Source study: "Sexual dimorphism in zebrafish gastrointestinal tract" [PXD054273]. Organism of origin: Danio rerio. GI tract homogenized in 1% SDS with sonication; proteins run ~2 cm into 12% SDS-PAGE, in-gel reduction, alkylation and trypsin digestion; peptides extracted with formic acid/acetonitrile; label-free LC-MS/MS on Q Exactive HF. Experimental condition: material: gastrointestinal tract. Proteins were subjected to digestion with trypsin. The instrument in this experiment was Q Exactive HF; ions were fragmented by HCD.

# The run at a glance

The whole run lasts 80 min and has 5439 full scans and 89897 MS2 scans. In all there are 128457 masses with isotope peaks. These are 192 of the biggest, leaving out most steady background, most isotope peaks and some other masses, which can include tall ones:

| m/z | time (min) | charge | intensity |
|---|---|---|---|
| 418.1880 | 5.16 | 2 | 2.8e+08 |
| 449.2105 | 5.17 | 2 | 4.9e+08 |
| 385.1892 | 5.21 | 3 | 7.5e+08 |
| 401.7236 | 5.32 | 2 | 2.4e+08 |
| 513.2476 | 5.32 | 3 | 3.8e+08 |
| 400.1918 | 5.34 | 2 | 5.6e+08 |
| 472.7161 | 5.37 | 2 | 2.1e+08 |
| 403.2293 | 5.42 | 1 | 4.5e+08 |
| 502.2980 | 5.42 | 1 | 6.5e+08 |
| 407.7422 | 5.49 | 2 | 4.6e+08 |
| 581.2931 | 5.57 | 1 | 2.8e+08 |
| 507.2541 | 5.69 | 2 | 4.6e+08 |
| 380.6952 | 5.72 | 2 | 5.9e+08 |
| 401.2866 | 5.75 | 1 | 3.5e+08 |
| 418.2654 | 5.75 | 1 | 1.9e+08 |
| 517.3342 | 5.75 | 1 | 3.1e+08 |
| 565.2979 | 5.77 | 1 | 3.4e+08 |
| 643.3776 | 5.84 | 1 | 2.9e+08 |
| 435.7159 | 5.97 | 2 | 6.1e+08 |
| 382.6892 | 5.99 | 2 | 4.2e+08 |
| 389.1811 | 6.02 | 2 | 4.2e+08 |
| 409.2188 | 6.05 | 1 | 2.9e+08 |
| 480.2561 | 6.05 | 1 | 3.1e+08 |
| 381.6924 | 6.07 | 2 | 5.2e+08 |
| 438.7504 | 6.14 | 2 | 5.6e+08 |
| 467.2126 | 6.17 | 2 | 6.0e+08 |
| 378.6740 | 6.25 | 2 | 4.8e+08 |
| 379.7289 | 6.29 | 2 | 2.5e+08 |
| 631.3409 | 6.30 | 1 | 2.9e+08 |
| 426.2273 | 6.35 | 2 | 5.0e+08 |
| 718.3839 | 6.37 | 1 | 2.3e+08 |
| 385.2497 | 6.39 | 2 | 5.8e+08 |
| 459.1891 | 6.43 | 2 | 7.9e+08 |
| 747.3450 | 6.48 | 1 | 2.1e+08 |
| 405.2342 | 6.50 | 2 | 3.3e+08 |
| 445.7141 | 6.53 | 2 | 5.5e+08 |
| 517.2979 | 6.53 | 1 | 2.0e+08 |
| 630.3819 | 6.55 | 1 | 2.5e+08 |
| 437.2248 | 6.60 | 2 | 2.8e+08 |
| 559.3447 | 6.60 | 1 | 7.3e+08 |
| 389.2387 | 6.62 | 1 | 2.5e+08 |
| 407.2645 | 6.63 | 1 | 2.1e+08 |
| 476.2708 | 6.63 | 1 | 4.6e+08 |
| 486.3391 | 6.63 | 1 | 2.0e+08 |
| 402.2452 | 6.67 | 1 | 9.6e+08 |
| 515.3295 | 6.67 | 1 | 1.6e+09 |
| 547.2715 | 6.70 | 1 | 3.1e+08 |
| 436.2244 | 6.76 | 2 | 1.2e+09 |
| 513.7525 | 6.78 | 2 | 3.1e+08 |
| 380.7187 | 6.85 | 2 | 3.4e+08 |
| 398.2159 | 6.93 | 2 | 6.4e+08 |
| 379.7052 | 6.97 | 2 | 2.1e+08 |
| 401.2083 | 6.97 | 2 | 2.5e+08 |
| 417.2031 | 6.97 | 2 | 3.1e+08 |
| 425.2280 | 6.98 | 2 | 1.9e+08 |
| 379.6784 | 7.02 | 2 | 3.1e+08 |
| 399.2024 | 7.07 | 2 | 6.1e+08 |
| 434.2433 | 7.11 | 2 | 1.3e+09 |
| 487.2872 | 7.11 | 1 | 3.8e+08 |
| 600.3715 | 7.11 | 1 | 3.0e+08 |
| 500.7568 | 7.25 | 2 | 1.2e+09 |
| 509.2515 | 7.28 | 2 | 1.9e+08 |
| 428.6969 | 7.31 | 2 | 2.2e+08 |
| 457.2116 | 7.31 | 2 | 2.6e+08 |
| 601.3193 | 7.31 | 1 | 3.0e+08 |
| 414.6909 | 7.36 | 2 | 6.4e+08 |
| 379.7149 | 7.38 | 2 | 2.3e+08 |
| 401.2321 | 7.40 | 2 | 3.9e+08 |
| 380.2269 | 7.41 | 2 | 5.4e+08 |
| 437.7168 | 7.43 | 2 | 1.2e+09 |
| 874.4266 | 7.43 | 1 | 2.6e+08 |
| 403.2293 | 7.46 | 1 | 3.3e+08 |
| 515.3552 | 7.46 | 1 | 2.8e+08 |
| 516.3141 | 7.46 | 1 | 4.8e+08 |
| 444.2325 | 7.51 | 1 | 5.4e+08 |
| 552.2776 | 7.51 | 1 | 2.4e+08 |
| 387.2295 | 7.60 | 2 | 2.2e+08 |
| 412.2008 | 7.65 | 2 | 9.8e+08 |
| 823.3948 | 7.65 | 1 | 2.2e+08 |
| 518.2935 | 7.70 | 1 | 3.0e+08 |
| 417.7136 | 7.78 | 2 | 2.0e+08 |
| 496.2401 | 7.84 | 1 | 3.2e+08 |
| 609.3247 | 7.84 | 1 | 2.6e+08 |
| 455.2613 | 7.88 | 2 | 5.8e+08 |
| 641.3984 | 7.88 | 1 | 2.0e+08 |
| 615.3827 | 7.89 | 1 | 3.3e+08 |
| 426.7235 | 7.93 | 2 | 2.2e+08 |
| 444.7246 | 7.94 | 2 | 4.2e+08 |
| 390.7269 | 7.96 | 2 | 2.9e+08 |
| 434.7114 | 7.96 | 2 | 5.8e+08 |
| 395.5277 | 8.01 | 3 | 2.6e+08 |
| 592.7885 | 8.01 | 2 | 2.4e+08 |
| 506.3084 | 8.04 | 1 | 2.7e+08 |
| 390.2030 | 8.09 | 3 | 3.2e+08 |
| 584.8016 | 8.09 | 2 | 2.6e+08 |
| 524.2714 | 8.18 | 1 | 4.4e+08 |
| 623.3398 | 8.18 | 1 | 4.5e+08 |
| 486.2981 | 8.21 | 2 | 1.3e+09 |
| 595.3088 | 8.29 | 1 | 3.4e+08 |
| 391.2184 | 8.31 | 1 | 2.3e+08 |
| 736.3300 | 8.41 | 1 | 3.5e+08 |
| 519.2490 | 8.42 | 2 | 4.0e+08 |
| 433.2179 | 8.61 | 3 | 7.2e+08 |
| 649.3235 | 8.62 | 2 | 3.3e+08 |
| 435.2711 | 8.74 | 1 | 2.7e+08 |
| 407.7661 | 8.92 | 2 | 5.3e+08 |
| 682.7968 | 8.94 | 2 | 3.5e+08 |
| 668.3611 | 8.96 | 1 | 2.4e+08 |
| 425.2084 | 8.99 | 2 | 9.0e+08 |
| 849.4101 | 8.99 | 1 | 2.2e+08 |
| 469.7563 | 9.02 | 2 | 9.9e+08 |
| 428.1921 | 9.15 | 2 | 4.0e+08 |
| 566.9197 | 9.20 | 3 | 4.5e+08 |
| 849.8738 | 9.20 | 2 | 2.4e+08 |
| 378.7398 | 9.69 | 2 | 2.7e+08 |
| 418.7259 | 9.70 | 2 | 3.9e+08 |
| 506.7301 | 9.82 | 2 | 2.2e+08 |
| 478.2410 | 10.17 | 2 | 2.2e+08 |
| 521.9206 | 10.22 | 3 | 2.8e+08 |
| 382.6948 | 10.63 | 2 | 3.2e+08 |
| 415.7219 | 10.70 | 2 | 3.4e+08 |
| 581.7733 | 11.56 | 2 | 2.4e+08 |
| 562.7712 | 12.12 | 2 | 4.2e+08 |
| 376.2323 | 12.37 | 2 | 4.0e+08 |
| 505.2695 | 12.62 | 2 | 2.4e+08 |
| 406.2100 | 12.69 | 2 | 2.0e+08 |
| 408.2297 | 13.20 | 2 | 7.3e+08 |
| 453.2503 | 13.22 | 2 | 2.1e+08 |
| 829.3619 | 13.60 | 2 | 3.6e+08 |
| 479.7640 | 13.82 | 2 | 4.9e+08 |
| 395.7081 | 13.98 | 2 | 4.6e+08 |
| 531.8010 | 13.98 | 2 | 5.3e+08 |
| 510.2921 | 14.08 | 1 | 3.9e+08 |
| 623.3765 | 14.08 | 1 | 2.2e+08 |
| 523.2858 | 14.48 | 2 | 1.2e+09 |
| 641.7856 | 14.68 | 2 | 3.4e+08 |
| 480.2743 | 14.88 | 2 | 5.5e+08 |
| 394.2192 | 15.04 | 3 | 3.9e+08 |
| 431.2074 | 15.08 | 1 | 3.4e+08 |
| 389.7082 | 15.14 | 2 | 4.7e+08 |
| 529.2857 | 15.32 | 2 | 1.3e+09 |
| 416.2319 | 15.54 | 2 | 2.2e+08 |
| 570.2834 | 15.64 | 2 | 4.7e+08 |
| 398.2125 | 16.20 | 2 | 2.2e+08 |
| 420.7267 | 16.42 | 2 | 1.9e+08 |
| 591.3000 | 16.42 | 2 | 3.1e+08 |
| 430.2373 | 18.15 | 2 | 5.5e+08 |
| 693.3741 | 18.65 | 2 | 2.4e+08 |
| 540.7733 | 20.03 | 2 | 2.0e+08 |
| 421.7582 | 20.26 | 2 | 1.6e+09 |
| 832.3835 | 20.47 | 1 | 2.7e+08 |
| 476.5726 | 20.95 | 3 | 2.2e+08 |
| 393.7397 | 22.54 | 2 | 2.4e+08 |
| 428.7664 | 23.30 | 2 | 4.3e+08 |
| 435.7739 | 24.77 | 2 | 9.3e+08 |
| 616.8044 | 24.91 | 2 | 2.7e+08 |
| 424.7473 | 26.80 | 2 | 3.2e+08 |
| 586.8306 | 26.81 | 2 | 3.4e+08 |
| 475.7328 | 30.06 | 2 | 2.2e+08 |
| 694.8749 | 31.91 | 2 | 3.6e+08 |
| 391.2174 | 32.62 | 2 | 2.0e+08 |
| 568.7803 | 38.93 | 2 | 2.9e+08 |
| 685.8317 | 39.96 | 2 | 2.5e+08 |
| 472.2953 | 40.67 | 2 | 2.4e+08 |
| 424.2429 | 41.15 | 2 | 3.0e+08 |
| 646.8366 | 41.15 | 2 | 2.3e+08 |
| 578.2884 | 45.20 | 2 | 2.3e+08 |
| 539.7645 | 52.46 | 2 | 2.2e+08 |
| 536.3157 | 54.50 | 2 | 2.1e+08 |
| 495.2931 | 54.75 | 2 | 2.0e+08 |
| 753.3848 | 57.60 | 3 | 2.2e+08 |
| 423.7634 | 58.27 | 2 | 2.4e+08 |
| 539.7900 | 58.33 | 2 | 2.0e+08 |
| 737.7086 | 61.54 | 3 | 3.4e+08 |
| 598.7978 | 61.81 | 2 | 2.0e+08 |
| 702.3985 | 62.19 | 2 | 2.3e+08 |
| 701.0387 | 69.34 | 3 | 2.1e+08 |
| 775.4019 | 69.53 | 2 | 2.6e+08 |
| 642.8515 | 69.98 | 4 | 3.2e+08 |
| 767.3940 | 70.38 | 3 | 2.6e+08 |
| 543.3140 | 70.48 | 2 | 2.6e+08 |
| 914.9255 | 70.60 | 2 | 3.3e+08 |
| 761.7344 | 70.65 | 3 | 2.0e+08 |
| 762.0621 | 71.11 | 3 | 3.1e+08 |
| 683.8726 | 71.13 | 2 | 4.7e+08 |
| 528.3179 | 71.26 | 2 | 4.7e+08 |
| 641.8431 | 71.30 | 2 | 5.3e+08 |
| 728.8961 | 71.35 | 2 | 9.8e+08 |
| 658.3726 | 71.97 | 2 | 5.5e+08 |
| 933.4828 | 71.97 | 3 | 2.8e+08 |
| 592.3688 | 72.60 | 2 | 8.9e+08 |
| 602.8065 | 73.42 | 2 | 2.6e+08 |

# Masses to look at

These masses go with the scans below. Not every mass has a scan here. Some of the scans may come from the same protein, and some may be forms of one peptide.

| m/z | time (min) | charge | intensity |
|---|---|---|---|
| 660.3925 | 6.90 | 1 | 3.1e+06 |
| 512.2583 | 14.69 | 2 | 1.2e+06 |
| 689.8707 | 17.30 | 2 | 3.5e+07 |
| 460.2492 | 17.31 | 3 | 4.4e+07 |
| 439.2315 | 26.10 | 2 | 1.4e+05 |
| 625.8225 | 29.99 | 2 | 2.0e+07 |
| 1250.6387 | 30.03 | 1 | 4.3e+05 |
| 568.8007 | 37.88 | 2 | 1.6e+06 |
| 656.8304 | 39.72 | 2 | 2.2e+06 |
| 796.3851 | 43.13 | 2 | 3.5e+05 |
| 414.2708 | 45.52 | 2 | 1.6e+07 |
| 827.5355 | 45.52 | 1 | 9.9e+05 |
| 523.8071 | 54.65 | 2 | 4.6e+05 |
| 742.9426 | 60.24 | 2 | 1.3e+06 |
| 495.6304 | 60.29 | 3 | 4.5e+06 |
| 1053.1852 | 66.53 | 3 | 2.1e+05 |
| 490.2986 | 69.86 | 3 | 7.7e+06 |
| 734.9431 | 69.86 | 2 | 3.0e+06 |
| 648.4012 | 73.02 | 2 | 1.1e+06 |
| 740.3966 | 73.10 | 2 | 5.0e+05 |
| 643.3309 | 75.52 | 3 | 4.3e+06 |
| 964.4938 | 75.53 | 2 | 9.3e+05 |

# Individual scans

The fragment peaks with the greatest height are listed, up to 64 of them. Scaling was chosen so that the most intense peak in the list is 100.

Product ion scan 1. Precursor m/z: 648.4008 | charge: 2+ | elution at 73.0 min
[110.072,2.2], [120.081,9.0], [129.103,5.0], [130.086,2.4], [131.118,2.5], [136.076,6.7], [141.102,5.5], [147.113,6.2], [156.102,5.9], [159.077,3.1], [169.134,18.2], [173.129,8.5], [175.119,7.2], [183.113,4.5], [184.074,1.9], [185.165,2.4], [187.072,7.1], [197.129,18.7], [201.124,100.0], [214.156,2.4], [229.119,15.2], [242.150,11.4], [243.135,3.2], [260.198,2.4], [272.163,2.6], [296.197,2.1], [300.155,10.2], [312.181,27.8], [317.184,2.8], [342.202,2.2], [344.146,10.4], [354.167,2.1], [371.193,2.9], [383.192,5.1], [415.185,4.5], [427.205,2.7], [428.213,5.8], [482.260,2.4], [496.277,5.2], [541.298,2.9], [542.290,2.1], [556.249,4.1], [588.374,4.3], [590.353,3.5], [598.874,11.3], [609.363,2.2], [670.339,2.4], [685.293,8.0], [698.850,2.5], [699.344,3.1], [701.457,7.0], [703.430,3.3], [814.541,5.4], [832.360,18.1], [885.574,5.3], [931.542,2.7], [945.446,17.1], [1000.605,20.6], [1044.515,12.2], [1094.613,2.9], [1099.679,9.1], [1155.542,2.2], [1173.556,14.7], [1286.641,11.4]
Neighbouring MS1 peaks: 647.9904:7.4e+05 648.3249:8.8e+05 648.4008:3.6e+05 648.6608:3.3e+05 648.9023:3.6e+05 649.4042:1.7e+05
Plausible peptides:
* VPVDALLTNLIK: 99%
Source protein: NACHT, LRR and PYD domains-containing protein 3 (si:ch211-201o1.1, A0AC58HIG5)
Interpreted peaks: 1000.61 y9; 197.13 b2; 169.13 a2; 598.87 y11(2+); 300.16 internal DAL; 1099.68 y10; 701.46 y6; 147.11 y1; 814.54 y7; 885.57 y8; 496.28 internal PVDAL; 383.19 internal PVDA; 129.10 y1-18; 588.37 y5; 590.35 y11-17(2+); 260.20 y2; 482.26 b5; 130.09 y1-17; 609.36 internal PVDALL; 296.20 b3
Likely interfering peptide: DIDALQLEVLFEEDHR (3+, m/z 647.99): 175.12 y1; 229.12 b2; 312.18 y2; 344.15 b3; 415.19 b4; 427.21 y3; 556.25 y4; 685.29 y5; 832.36 y6; 945.45 y7; 1044.52 y8; 1173.56 y9; 1286.64 y10

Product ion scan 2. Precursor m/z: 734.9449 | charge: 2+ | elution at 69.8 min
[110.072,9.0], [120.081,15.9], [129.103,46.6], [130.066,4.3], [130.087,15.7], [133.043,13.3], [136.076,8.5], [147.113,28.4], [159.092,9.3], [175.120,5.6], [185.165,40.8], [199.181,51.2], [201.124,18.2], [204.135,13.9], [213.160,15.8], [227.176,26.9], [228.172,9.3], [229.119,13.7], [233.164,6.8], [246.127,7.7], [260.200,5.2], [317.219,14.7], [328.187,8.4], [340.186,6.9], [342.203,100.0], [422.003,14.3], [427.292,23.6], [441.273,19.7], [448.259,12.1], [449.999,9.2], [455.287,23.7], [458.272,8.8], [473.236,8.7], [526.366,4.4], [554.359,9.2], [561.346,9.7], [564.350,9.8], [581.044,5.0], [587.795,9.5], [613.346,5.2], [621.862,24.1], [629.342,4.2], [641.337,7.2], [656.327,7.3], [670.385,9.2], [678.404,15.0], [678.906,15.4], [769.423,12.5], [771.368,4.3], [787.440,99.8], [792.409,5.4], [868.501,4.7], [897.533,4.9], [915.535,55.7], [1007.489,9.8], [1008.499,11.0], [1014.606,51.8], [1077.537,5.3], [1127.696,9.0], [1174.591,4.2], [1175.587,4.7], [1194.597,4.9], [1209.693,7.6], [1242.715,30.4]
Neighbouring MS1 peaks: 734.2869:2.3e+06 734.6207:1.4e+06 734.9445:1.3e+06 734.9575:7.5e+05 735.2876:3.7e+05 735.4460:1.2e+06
Plausible peptides:
* LLDIVKPEIMGLK: 99%
Source protein: Proteasome activator complex subunit 2 (psme2, Q9PUC4)
Interpreted peaks: 342.20 b3; 787.44 y7; 915.54 y8; 1014.61 y9; 199.18 a2; 129.10 y1-18; 185.17 internal IV-28; 1242.72 y11; 147.11 y1; 227.18 b2; 621.86 y11(2+); 455.29 b4; 427.29 a4; 441.27 internal LDIV; 201.12 internal LD-28; 213.16 internal IV; 130.09 y1-17; 678.91 y12(2+) iso1; 678.40 y12(2+); 317.22 y3; 229.12 internal LD; 769.42 y7-18; 448.26 y4; 564.35 y10(2+); 561.35 y5; 228.17 internal VK; 554.36 b5; 1127.70 y10; 458.27 y8(2+); 328.19 internal DIV; 1209.69 b11; 641.34 internal PEIMGL; 340.19 internal PEI; 260.20 y2; 613.35 y11-17(2+); 897.53 y8-18

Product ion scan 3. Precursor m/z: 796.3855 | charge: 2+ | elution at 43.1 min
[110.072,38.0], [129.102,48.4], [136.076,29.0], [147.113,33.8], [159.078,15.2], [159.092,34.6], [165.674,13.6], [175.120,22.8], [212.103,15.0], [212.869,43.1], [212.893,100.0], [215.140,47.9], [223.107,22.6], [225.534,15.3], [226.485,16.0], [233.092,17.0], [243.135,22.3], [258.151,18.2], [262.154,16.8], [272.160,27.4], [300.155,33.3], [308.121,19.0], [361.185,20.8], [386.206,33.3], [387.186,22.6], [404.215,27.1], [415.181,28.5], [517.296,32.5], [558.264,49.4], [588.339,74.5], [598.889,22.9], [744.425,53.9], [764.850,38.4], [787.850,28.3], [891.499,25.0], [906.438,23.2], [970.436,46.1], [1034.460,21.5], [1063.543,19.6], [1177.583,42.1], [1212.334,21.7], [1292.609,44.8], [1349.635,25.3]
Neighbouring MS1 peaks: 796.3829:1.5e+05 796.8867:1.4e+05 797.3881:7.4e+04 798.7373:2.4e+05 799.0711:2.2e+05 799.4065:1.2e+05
Plausible peptides:
* IEDGND(+57.02)FGVAIQEK: 25%
* IE(+57.02)DGNDFGVAIQEK: 20%
* IED(+57.02)GNDFGVAIQEK: 15%
* (+57.02)-IEDGNDFGVAIQEK: 15%
These differ only in where the modification sits.
Source protein: Proteasome activator complex subunit 2 (psme2, Q9PUC4), if the peptide is right
Interpreted peaks (first sequence): 588.34 y5; 744.43 y7; 129.10 y1-18; 215.14 a2; 1177.58 y10; 147.11 y1; 386.21 y3-18; 517.30 y4; 415.18 b4; 404.22 y3; 1349.64 y12; 891.50 y8; 387.19 y3-17; 243.14 b2; 1063.54 y9

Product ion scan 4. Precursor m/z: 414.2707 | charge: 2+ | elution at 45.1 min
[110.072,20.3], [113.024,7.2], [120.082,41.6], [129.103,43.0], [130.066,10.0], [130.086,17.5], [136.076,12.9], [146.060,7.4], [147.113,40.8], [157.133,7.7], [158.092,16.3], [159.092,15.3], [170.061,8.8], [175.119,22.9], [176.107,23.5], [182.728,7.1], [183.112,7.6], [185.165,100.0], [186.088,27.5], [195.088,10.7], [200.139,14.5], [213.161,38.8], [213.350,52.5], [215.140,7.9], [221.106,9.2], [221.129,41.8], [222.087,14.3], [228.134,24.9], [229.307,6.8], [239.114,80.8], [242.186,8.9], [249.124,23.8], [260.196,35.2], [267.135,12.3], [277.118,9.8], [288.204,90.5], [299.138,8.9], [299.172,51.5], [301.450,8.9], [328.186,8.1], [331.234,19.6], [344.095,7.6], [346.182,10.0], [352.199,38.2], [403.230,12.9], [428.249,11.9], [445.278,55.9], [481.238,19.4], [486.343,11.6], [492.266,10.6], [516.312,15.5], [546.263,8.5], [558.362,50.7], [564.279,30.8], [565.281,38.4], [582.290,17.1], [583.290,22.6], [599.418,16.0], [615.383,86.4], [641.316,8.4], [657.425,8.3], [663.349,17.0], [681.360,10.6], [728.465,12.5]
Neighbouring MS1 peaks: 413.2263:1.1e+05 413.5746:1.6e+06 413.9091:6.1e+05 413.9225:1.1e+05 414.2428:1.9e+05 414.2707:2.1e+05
Plausible peptides:
* VIVLDIR: 95%
Source protein: Proteasome activator complex subunit 2 (psme2, Q9PUC4)
Interpreted peaks: 185.17 a2; 288.20 y2; 615.38 y5; 213.16 b2; 175.12 y1; 158.09 y1-17; 516.31 y4; 403.23 y3; 728.47 y6; 328.19 internal VLD

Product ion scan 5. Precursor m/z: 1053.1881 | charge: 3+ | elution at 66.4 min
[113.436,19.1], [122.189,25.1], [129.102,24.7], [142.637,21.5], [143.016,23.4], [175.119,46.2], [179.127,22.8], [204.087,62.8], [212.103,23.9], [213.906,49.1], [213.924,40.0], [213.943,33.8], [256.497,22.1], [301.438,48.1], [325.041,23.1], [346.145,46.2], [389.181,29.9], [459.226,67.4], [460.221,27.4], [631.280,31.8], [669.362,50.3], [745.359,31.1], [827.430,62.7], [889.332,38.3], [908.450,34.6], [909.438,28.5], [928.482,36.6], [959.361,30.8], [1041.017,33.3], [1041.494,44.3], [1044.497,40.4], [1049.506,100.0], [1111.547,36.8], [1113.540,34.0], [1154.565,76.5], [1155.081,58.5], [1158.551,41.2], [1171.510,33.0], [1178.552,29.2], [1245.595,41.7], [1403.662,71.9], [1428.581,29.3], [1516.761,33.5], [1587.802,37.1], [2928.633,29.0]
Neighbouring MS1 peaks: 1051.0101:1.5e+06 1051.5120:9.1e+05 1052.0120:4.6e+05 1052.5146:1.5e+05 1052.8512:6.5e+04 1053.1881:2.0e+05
Plausible peptides: no confident match

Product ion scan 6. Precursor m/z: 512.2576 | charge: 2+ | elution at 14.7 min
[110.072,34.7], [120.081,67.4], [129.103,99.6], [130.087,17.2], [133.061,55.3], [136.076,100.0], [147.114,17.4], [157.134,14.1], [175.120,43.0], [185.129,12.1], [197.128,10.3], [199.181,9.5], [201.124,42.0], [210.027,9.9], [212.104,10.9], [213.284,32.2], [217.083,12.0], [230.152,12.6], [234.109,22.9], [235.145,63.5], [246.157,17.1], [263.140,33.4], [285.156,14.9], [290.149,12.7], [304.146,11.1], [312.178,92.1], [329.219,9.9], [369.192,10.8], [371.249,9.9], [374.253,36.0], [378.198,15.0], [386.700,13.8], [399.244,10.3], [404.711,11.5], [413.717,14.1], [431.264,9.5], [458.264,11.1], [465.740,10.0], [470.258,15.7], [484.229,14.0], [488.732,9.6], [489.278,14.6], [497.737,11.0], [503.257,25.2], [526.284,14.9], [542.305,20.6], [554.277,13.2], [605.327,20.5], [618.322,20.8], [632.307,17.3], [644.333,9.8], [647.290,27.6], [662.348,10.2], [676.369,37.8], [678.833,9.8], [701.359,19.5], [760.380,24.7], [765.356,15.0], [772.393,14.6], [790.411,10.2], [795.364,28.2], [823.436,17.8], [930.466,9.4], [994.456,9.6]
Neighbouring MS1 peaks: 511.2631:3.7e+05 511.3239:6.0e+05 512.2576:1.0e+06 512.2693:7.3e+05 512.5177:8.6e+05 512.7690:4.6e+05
Plausible peptides:
* TKVEGFQTN: 85%
Source protein: Proteasome activator complex subunit 2 (psme2, Q9PUC4)
Interpreted peaks: 120.08 imm(F); 133.06 y1; 503.26 precursor-18(2+); 234.11 y2; 386.70 b7-18(2+); 230.15 b2; 217.08 y2-17; 458.26 b4; 790.41 b7; 662.35 b6; 329.22 b3

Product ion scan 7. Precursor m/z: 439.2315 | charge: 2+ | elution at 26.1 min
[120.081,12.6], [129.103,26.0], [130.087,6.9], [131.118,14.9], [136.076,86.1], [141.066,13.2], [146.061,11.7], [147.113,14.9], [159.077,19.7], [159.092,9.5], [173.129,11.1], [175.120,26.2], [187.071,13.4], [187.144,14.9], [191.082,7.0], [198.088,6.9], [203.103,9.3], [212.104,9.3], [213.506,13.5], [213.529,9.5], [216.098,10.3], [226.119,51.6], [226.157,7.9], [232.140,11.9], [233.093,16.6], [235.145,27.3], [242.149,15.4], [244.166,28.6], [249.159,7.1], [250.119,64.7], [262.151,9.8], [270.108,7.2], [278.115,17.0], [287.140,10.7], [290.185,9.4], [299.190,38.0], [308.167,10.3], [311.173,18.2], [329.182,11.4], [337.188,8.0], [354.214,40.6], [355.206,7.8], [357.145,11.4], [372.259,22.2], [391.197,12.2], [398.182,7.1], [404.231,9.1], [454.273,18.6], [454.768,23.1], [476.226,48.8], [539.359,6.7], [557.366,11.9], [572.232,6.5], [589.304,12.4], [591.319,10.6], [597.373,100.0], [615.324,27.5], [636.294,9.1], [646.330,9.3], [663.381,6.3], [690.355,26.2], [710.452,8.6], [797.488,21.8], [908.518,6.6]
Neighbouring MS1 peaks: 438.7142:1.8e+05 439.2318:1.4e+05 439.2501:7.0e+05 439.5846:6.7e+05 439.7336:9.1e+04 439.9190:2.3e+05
Plausible peptides: unknown

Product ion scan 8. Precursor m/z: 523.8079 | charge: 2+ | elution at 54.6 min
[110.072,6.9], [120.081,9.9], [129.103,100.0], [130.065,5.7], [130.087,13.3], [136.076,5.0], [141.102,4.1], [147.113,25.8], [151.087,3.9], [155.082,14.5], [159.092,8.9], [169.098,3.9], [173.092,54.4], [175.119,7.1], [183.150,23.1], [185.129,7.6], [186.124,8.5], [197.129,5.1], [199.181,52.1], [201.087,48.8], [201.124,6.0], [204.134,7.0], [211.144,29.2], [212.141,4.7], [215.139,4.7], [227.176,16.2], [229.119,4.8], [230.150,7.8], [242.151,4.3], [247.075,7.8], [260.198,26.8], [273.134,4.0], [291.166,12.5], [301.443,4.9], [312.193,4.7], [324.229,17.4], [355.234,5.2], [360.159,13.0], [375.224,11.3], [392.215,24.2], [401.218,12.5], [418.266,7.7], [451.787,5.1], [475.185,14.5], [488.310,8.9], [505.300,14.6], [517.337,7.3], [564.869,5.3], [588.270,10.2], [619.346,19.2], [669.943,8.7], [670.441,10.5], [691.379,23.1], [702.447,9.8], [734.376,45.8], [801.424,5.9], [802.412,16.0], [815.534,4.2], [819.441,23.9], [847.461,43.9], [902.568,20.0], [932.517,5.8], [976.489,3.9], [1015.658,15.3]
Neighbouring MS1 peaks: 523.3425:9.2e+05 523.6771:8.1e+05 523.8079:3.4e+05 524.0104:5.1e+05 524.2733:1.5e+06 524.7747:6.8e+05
Plausible peptides:
* LLQWITSGK at M+1: 99%
Source protein: exodeoxyribonuclease III (plex9.1, E7FAN2)
Interpreted peaks: 129.10 y1-18; 199.18 a2; 147.11 y1; 392.22 y4; 819.44 y7; 691.38 y6; 227.18 b2; 802.41 y7-17; 505.30 y5; 130.09 y1-17; 291.17 y3; 401.22 y7-18(2+); 159.09 imm(W); 186.12 y2-18; 204.13 y2; 801.42 y7-18; 932.52 y8; 355.23 b3

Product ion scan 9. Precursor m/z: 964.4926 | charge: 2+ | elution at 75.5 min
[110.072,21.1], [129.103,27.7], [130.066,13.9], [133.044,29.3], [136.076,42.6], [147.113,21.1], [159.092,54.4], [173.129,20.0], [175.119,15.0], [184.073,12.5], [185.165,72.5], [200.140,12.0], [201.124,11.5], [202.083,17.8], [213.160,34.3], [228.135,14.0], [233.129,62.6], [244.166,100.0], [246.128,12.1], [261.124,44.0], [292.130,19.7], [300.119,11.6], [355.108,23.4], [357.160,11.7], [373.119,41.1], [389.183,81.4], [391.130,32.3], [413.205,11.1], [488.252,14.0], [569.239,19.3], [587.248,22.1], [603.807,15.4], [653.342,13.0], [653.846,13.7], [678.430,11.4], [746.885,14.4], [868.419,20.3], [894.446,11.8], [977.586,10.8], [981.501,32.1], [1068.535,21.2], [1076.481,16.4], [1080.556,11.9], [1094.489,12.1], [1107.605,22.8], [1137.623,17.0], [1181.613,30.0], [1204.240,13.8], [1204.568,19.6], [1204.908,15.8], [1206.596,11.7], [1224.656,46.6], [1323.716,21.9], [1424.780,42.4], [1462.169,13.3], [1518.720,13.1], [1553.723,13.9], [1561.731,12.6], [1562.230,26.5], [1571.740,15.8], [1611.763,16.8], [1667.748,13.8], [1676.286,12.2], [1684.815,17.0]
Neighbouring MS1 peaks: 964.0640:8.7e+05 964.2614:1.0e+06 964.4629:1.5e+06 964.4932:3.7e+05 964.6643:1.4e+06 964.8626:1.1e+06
Plausible peptides:
* ETC(+57.02)ITVSC(+57.02)WIAHLIPK: 99%
Source protein: Proteasome activator complex subunit 2 (psme2, Q9PUC4)
Interpreted peaks: 244.17 y2; 159.09 imm(W); 1224.66 y10; 1424.78 y12; 373.12 b3-18; 391.13 b3; 133.04 imm(C(cam)); 129.10 y1-18; 587.25 b5-18; 1323.72 y11; 110.07 imm(H); 147.11 y1; 1137.62 y9; 1684.82 b14; 1571.74 b13; 1553.72 b13-18; 653.85 y11-17(2+); 678.43 y6; 977.59 y8

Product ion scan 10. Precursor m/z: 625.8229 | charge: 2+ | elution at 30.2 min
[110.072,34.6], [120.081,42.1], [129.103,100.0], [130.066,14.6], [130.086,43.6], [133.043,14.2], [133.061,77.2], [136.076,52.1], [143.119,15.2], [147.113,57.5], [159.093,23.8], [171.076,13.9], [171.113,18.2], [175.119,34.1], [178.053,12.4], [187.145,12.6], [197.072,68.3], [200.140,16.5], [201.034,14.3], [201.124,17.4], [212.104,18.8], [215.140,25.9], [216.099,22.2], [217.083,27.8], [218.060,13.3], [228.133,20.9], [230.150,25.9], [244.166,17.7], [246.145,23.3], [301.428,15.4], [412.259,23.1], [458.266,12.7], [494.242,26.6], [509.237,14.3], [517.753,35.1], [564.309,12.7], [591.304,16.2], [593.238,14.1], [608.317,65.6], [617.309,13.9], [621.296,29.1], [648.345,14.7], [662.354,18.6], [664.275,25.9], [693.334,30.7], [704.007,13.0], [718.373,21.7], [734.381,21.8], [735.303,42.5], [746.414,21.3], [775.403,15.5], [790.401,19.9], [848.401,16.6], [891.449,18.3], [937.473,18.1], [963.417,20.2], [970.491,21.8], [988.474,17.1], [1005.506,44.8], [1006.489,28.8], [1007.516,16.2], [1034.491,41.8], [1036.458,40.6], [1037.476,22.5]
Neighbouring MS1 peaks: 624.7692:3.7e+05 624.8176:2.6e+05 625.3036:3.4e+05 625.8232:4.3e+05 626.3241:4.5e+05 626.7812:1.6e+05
Against scan 6, this peptide measures about 227.13 Da heavier. Recurring here: scan 6's b2, b4, b6, b7 and y1.
Plausible peptides:
* TKVEGFQTNIN: 99%
Source protein: Proteasome activator complex subunit 2 (psme2, Q9PUC4)
Interpreted peaks: 133.06 y1; 1005.51 b9; 120.08 imm(F); 494.24 b9-18(2+); 230.15 b2; 246.15 y2; 228.13 y2-18; 790.40 b7; 662.35 b6; 891.45 b8; 988.47 b9-17; 617.31 precursor-17(2+); 458.27 b4

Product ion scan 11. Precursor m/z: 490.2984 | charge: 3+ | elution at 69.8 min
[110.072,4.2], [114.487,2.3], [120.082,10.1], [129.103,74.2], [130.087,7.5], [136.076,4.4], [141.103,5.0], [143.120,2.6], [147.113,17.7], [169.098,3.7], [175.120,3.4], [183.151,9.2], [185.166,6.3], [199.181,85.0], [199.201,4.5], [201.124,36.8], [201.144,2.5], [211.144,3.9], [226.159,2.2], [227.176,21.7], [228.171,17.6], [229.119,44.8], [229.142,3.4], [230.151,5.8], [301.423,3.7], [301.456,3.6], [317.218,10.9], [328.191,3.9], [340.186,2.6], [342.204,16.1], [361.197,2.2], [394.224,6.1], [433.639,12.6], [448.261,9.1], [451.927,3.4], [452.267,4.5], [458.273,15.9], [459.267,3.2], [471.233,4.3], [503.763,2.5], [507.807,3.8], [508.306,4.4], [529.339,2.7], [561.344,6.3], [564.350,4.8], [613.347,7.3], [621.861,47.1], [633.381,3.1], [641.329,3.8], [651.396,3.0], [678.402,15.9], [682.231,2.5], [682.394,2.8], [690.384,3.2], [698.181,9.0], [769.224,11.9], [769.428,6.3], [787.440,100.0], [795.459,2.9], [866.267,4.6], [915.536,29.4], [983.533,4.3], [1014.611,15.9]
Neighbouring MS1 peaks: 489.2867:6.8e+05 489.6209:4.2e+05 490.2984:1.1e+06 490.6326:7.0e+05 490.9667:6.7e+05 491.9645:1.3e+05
Same neutral mass as scan 2, at another charge and at about the same time. The peaks in common include that scan's y5, y7, y8, y8(2+), y9, y10(2+), y11(2+) and y12(2+).
Plausible peptides:
* LLDIVKPEIMGLK: 99%
Source protein: Proteasome activator complex subunit 2 (psme2, Q9PUC4)
Interpreted peaks: 787.44 y7; 199.18 a2; 129.10 y1-18; 621.86 y11(2+); 229.12 internal LD; 201.12 internal LD-28; 915.54 y8; 227.18 b2; 147.11 y1; 228.17 internal VK; 342.20 b3; 678.40 y12(2+); 458.27 y8(2+); 1014.61 y9; 317.22 y3; 448.26 y4; 130.09 y1-17; 613.35 y11-17(2+); 561.34 y5; 769.43 y7-18; 394.22 y7(2+); 564.35 y10(2+); 508.31 y9(2+) iso1; 507.81 y9(2+); 690.38 y6; 340.19 internal PEI

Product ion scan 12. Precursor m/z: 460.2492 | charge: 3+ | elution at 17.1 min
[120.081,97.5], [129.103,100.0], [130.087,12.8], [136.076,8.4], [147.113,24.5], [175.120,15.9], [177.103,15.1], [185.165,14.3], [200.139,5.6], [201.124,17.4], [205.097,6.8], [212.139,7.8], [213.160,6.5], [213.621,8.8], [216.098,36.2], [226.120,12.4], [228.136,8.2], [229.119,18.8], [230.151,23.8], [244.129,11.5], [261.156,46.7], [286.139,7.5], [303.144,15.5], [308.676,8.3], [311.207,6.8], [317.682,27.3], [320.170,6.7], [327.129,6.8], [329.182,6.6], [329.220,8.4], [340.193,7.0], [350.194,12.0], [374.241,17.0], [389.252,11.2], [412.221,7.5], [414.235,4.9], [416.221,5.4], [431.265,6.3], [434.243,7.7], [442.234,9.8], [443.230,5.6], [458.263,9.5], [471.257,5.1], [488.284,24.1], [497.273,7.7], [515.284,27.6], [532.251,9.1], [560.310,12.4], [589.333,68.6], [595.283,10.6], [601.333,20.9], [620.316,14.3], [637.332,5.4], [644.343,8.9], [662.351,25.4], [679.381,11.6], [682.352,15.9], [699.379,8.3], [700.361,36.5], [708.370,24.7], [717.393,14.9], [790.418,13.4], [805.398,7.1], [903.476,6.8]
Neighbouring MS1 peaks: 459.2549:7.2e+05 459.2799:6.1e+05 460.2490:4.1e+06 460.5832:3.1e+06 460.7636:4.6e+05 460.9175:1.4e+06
Relative to scan 10, this peptide measures about 128.09 Da heavier. Shared peaks include that scan's b2, b4, b6 and b7. Shifted by that mass: that scan's y1 to 261.16 (y2 here), y2 to 374.24 (y3 here).
Plausible peptides:
* TKVEGFQTNINK: 99%
Source protein: Proteasome activator complex subunit 2 (psme2, Q9PUC4)
Interpreted peaks: 129.10 y1-18; 120.08 imm(F); 589.33 y5; 261.16 y2; 700.36 y6-17; 216.10 internal TN; 515.28 b5; 662.35 b6; 147.11 y1; 488.28 y4; 230.15 b2; 229.12 internal VE; 201.12 internal VE-28; 374.24 y3; 177.10 internal GF-28; 717.39 y6; 790.42 b7; 130.09 y1-17; 350.19 y6-18(2+); 244.13 y2-17; 458.26 b4; 644.34 b6-18; 329.22 b3; 699.38 y6-18; 228.14 internal NI; 212.14 b2-18; 497.27 b5-18; 286.14 internal VEG; 311.21 b3-18; 205.10 internal GF; 903.48 y8-18; 329.18 internal TNI; 200.14 internal NI-28; 471.26 y4-17; 414.24 internal KVEG

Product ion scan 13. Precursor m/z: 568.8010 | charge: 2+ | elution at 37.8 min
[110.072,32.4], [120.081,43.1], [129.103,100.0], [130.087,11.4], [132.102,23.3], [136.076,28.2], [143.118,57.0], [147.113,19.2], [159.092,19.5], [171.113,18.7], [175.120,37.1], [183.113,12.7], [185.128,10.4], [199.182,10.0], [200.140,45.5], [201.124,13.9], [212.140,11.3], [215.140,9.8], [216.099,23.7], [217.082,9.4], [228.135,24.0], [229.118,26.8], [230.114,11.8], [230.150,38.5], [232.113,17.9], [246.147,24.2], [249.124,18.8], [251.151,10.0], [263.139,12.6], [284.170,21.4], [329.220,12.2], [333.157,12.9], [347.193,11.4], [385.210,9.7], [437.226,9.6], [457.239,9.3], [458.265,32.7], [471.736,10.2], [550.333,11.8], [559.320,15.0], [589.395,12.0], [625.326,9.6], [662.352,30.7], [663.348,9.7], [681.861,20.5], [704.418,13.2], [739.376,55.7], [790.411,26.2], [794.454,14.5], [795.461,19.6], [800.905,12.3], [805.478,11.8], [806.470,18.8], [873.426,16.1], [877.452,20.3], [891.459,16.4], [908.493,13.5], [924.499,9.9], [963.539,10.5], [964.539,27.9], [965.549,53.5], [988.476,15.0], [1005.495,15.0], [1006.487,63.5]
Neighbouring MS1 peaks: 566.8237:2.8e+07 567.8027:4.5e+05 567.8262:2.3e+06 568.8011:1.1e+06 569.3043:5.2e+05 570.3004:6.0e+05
Compared with scan 6, the neutral mass is about 113.09 Da heavier. Recurring here: that scan's b2, b3, b4, b6 and b7. Moved by the same mass: that scan's y1 to 246.15 (y2 here), y2 to 347.19 (y3 here).
Plausible peptides:
* TKVEGFQTNI: 99%
Source protein: Proteasome activator complex subunit 2 (psme2, Q9PUC4)
Interpreted peaks: 120.08 imm(F); 230.15 b2; 458.27 b4; 662.35 b6; 229.12 y2-17; 790.41 b7; 246.15 y2; 228.14 y2-18; 132.10 y1; 891.46 b8; 1005.50 b9; 988.48 b9-17; 333.16 internal GFQ; 329.22 b3; 347.19 y3; 212.14 b2-18; 437.23 b8-18(2+); 457.24 y4-18

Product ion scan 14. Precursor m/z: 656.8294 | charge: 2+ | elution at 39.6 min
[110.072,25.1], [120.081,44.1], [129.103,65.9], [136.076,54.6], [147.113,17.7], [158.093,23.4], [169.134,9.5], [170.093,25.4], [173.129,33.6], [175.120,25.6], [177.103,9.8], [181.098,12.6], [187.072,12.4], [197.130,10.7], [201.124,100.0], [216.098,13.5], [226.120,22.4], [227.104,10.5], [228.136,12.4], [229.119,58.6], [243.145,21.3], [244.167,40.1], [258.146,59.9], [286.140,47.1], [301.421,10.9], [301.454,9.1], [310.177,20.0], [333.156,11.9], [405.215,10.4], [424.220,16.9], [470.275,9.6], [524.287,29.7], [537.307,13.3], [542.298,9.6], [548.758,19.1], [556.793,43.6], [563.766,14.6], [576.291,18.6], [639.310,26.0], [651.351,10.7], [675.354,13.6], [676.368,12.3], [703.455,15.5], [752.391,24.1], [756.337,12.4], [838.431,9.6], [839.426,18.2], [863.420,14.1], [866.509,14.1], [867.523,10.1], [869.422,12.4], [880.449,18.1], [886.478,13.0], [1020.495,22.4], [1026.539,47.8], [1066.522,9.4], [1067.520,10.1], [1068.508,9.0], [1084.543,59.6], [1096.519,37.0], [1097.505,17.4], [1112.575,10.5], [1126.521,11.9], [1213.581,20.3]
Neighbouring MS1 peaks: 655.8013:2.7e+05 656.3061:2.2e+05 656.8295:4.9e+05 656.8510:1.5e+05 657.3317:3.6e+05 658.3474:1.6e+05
Plausible peptides:
* VEGFQTNINKY: 99%
Source protein: Proteasome activator complex subunit 2 (psme2, Q9PUC4)
Interpreted peaks: 201.12 a2; 258.15 a3; 1084.54 y9; 229.12 b2; 136.08 imm(Y); 286.14 b3; 120.08 imm(F); 752.39 y6; 1213.58 y10; 310.18 y2; 880.45 y7; 424.22 y3; 863.42 y7-17; 537.31 y4; 333.16 internal GFQ; 651.35 y5; 1067.52 y9-17; 470.28 internal NINK; 1066.52 y9-18

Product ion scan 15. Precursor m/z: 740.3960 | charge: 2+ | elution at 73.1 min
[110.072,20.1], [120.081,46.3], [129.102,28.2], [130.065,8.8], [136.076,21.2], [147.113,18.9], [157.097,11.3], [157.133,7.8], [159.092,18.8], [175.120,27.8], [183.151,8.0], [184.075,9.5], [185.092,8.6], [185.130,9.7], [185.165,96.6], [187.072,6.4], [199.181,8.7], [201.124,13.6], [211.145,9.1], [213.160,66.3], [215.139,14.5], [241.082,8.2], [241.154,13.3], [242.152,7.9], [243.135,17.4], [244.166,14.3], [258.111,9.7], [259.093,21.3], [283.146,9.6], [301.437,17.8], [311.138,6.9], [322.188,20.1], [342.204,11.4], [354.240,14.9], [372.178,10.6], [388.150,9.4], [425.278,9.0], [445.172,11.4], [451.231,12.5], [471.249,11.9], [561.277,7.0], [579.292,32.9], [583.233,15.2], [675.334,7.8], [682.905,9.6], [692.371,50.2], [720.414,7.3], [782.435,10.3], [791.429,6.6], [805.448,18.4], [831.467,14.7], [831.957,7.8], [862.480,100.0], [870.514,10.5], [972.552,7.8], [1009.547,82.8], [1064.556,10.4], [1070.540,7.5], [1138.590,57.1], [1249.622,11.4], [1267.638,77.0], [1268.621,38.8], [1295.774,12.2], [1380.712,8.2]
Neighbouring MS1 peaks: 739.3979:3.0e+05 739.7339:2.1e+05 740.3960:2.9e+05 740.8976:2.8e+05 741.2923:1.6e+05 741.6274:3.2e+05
Plausible peptides:
* VLEEFGLLQEFR: 99%
Source protein: exodeoxyribonuclease III (plex9.1, E7FAN2)
Interpreted peaks: 862.48 y7; 185.17 a2; 1009.55 y8; 1267.64 y10; 213.16 b2; 1138.59 y9; 692.37 y5; 120.08 imm(F); 579.29 y4; 175.12 y1; 259.09 internal EE; 322.19 y2; 805.45 y6; 243.14 internal LE; 215.14 internal LE-28; 451.23 y3; 471.25 b4; 342.20 b3; 1249.62 y10-18; 372.18 internal LEE; 258.11 internal QE; 1380.71 y11; 241.08 internal EE-18; 242.15 internal LQ; 675.33 b6; 561.28 y4-18

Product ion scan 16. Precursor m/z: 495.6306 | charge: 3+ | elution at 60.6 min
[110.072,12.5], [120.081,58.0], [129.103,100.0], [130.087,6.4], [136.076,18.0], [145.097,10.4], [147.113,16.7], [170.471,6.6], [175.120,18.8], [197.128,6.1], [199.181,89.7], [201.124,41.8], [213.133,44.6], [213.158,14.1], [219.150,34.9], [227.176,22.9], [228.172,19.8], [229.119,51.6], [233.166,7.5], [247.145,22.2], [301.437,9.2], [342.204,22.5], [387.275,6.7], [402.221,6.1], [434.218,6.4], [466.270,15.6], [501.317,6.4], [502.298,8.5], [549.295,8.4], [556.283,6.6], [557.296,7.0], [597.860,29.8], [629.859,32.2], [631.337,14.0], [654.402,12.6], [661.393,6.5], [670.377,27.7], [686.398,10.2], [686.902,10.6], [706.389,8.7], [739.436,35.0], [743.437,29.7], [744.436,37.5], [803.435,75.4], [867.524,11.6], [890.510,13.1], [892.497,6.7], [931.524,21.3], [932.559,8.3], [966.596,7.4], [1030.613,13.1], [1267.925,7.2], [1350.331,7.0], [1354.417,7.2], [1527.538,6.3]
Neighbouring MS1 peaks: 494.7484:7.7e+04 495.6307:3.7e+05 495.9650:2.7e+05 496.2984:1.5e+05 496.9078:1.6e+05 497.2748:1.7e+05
Against scan 2, this peptide measures about 15.99 Da heavier. The peaks in common include scan 2's b2, b3 and y1. Shifted by that mass, divided by the ion's charge: that scan's y7 to 803.44, y8 to 931.52, y8(2+) to 466.27, y9 to 1030.61, y11(2+) to 629.86.
Plausible peptides:
* LLDIVKPEIM(+15.99)GLK: 99%
Source protein: Proteasome activator complex subunit 2 (psme2, Q9PUC4)
Interpreted peaks: 129.10 y1-18; 199.18 a2; 803.44 y7; 739.44 y7-64; 629.86 y11(2+); 597.86 y11-64(2+); 227.18 b2; 342.20 b3; 931.52 y8; 147.11 y1; 466.27 y8(2+); 1030.61 y9; 654.40 y12-64(2+); 686.90 y12(2+) iso1; 686.40 y12(2+); 706.39 y6; 966.60 y9-64; 130.09 y1-17; 402.22 y7(2+)

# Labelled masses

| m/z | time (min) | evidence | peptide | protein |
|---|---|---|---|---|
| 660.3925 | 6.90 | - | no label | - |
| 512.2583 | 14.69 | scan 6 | TKVEGFQTN | psme2 |
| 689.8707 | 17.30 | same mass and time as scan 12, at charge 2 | TKVEGFQTNINK | psme2 |
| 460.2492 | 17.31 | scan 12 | TKVEGFQTNINK | psme2 |
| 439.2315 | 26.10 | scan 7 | no label | - |
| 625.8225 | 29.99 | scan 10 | TKVEGFQTNIN | psme2 |
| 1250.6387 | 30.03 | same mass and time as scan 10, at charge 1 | TKVEGFQTNIN | psme2 |
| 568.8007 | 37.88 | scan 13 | TKVEGFQTNI | psme2 |
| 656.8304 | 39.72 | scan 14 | VEGFQTNINKY | psme2 |
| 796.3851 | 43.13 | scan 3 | IEDGND(+57.02)FGVAIQEK (only a guess) | psme2, if the peptide is right |
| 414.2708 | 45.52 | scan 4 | VIVLDIR | psme2 |
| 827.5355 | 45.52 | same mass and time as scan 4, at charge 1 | VIVLDIR | psme2 |
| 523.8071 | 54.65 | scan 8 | LLQWITSGK at M+1 | plex9.1 |
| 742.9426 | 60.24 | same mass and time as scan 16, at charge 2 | LLDIVKPEIM(+15.99)GLK | psme2 |
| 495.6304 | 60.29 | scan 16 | LLDIVKPEIM(+15.99)GLK | psme2 |
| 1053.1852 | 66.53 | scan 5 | no label | - |
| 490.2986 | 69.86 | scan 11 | LLDIVKPEIMGLK | psme2 |
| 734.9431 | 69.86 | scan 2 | LLDIVKPEIMGLK | psme2 |
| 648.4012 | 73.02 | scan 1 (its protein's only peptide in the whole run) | VPVDALLTNLIK | si:ch211-201o1.1 (rests on one peptide) |
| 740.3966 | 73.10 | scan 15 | VLEEFGLLQEFR | plex9.1 |
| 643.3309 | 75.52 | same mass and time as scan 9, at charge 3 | ETC(+57.02)ITVSC(+57.02)WIAHLIPK | psme2 |
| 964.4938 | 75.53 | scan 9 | ETC(+57.02)ITVSC(+57.02)WIAHLIPK | psme2 |

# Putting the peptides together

- Scans 2, 4, 6, 9, 10, 11, 12, 13, 14 and 16: 8 peptides of Proteasome activator complex subunit 2 (psme2, Q9PUC4). These scans cover residues 108-136, 160-172 and 209-215 of its 244 residues. Scan 3 may belong here too.
- Scans 8 and 15: 2 peptides of exodeoxyribonuclease III (plex9.1, E7FAN2). These scans cover residues 40-48 and 162-173 of its 244 residues.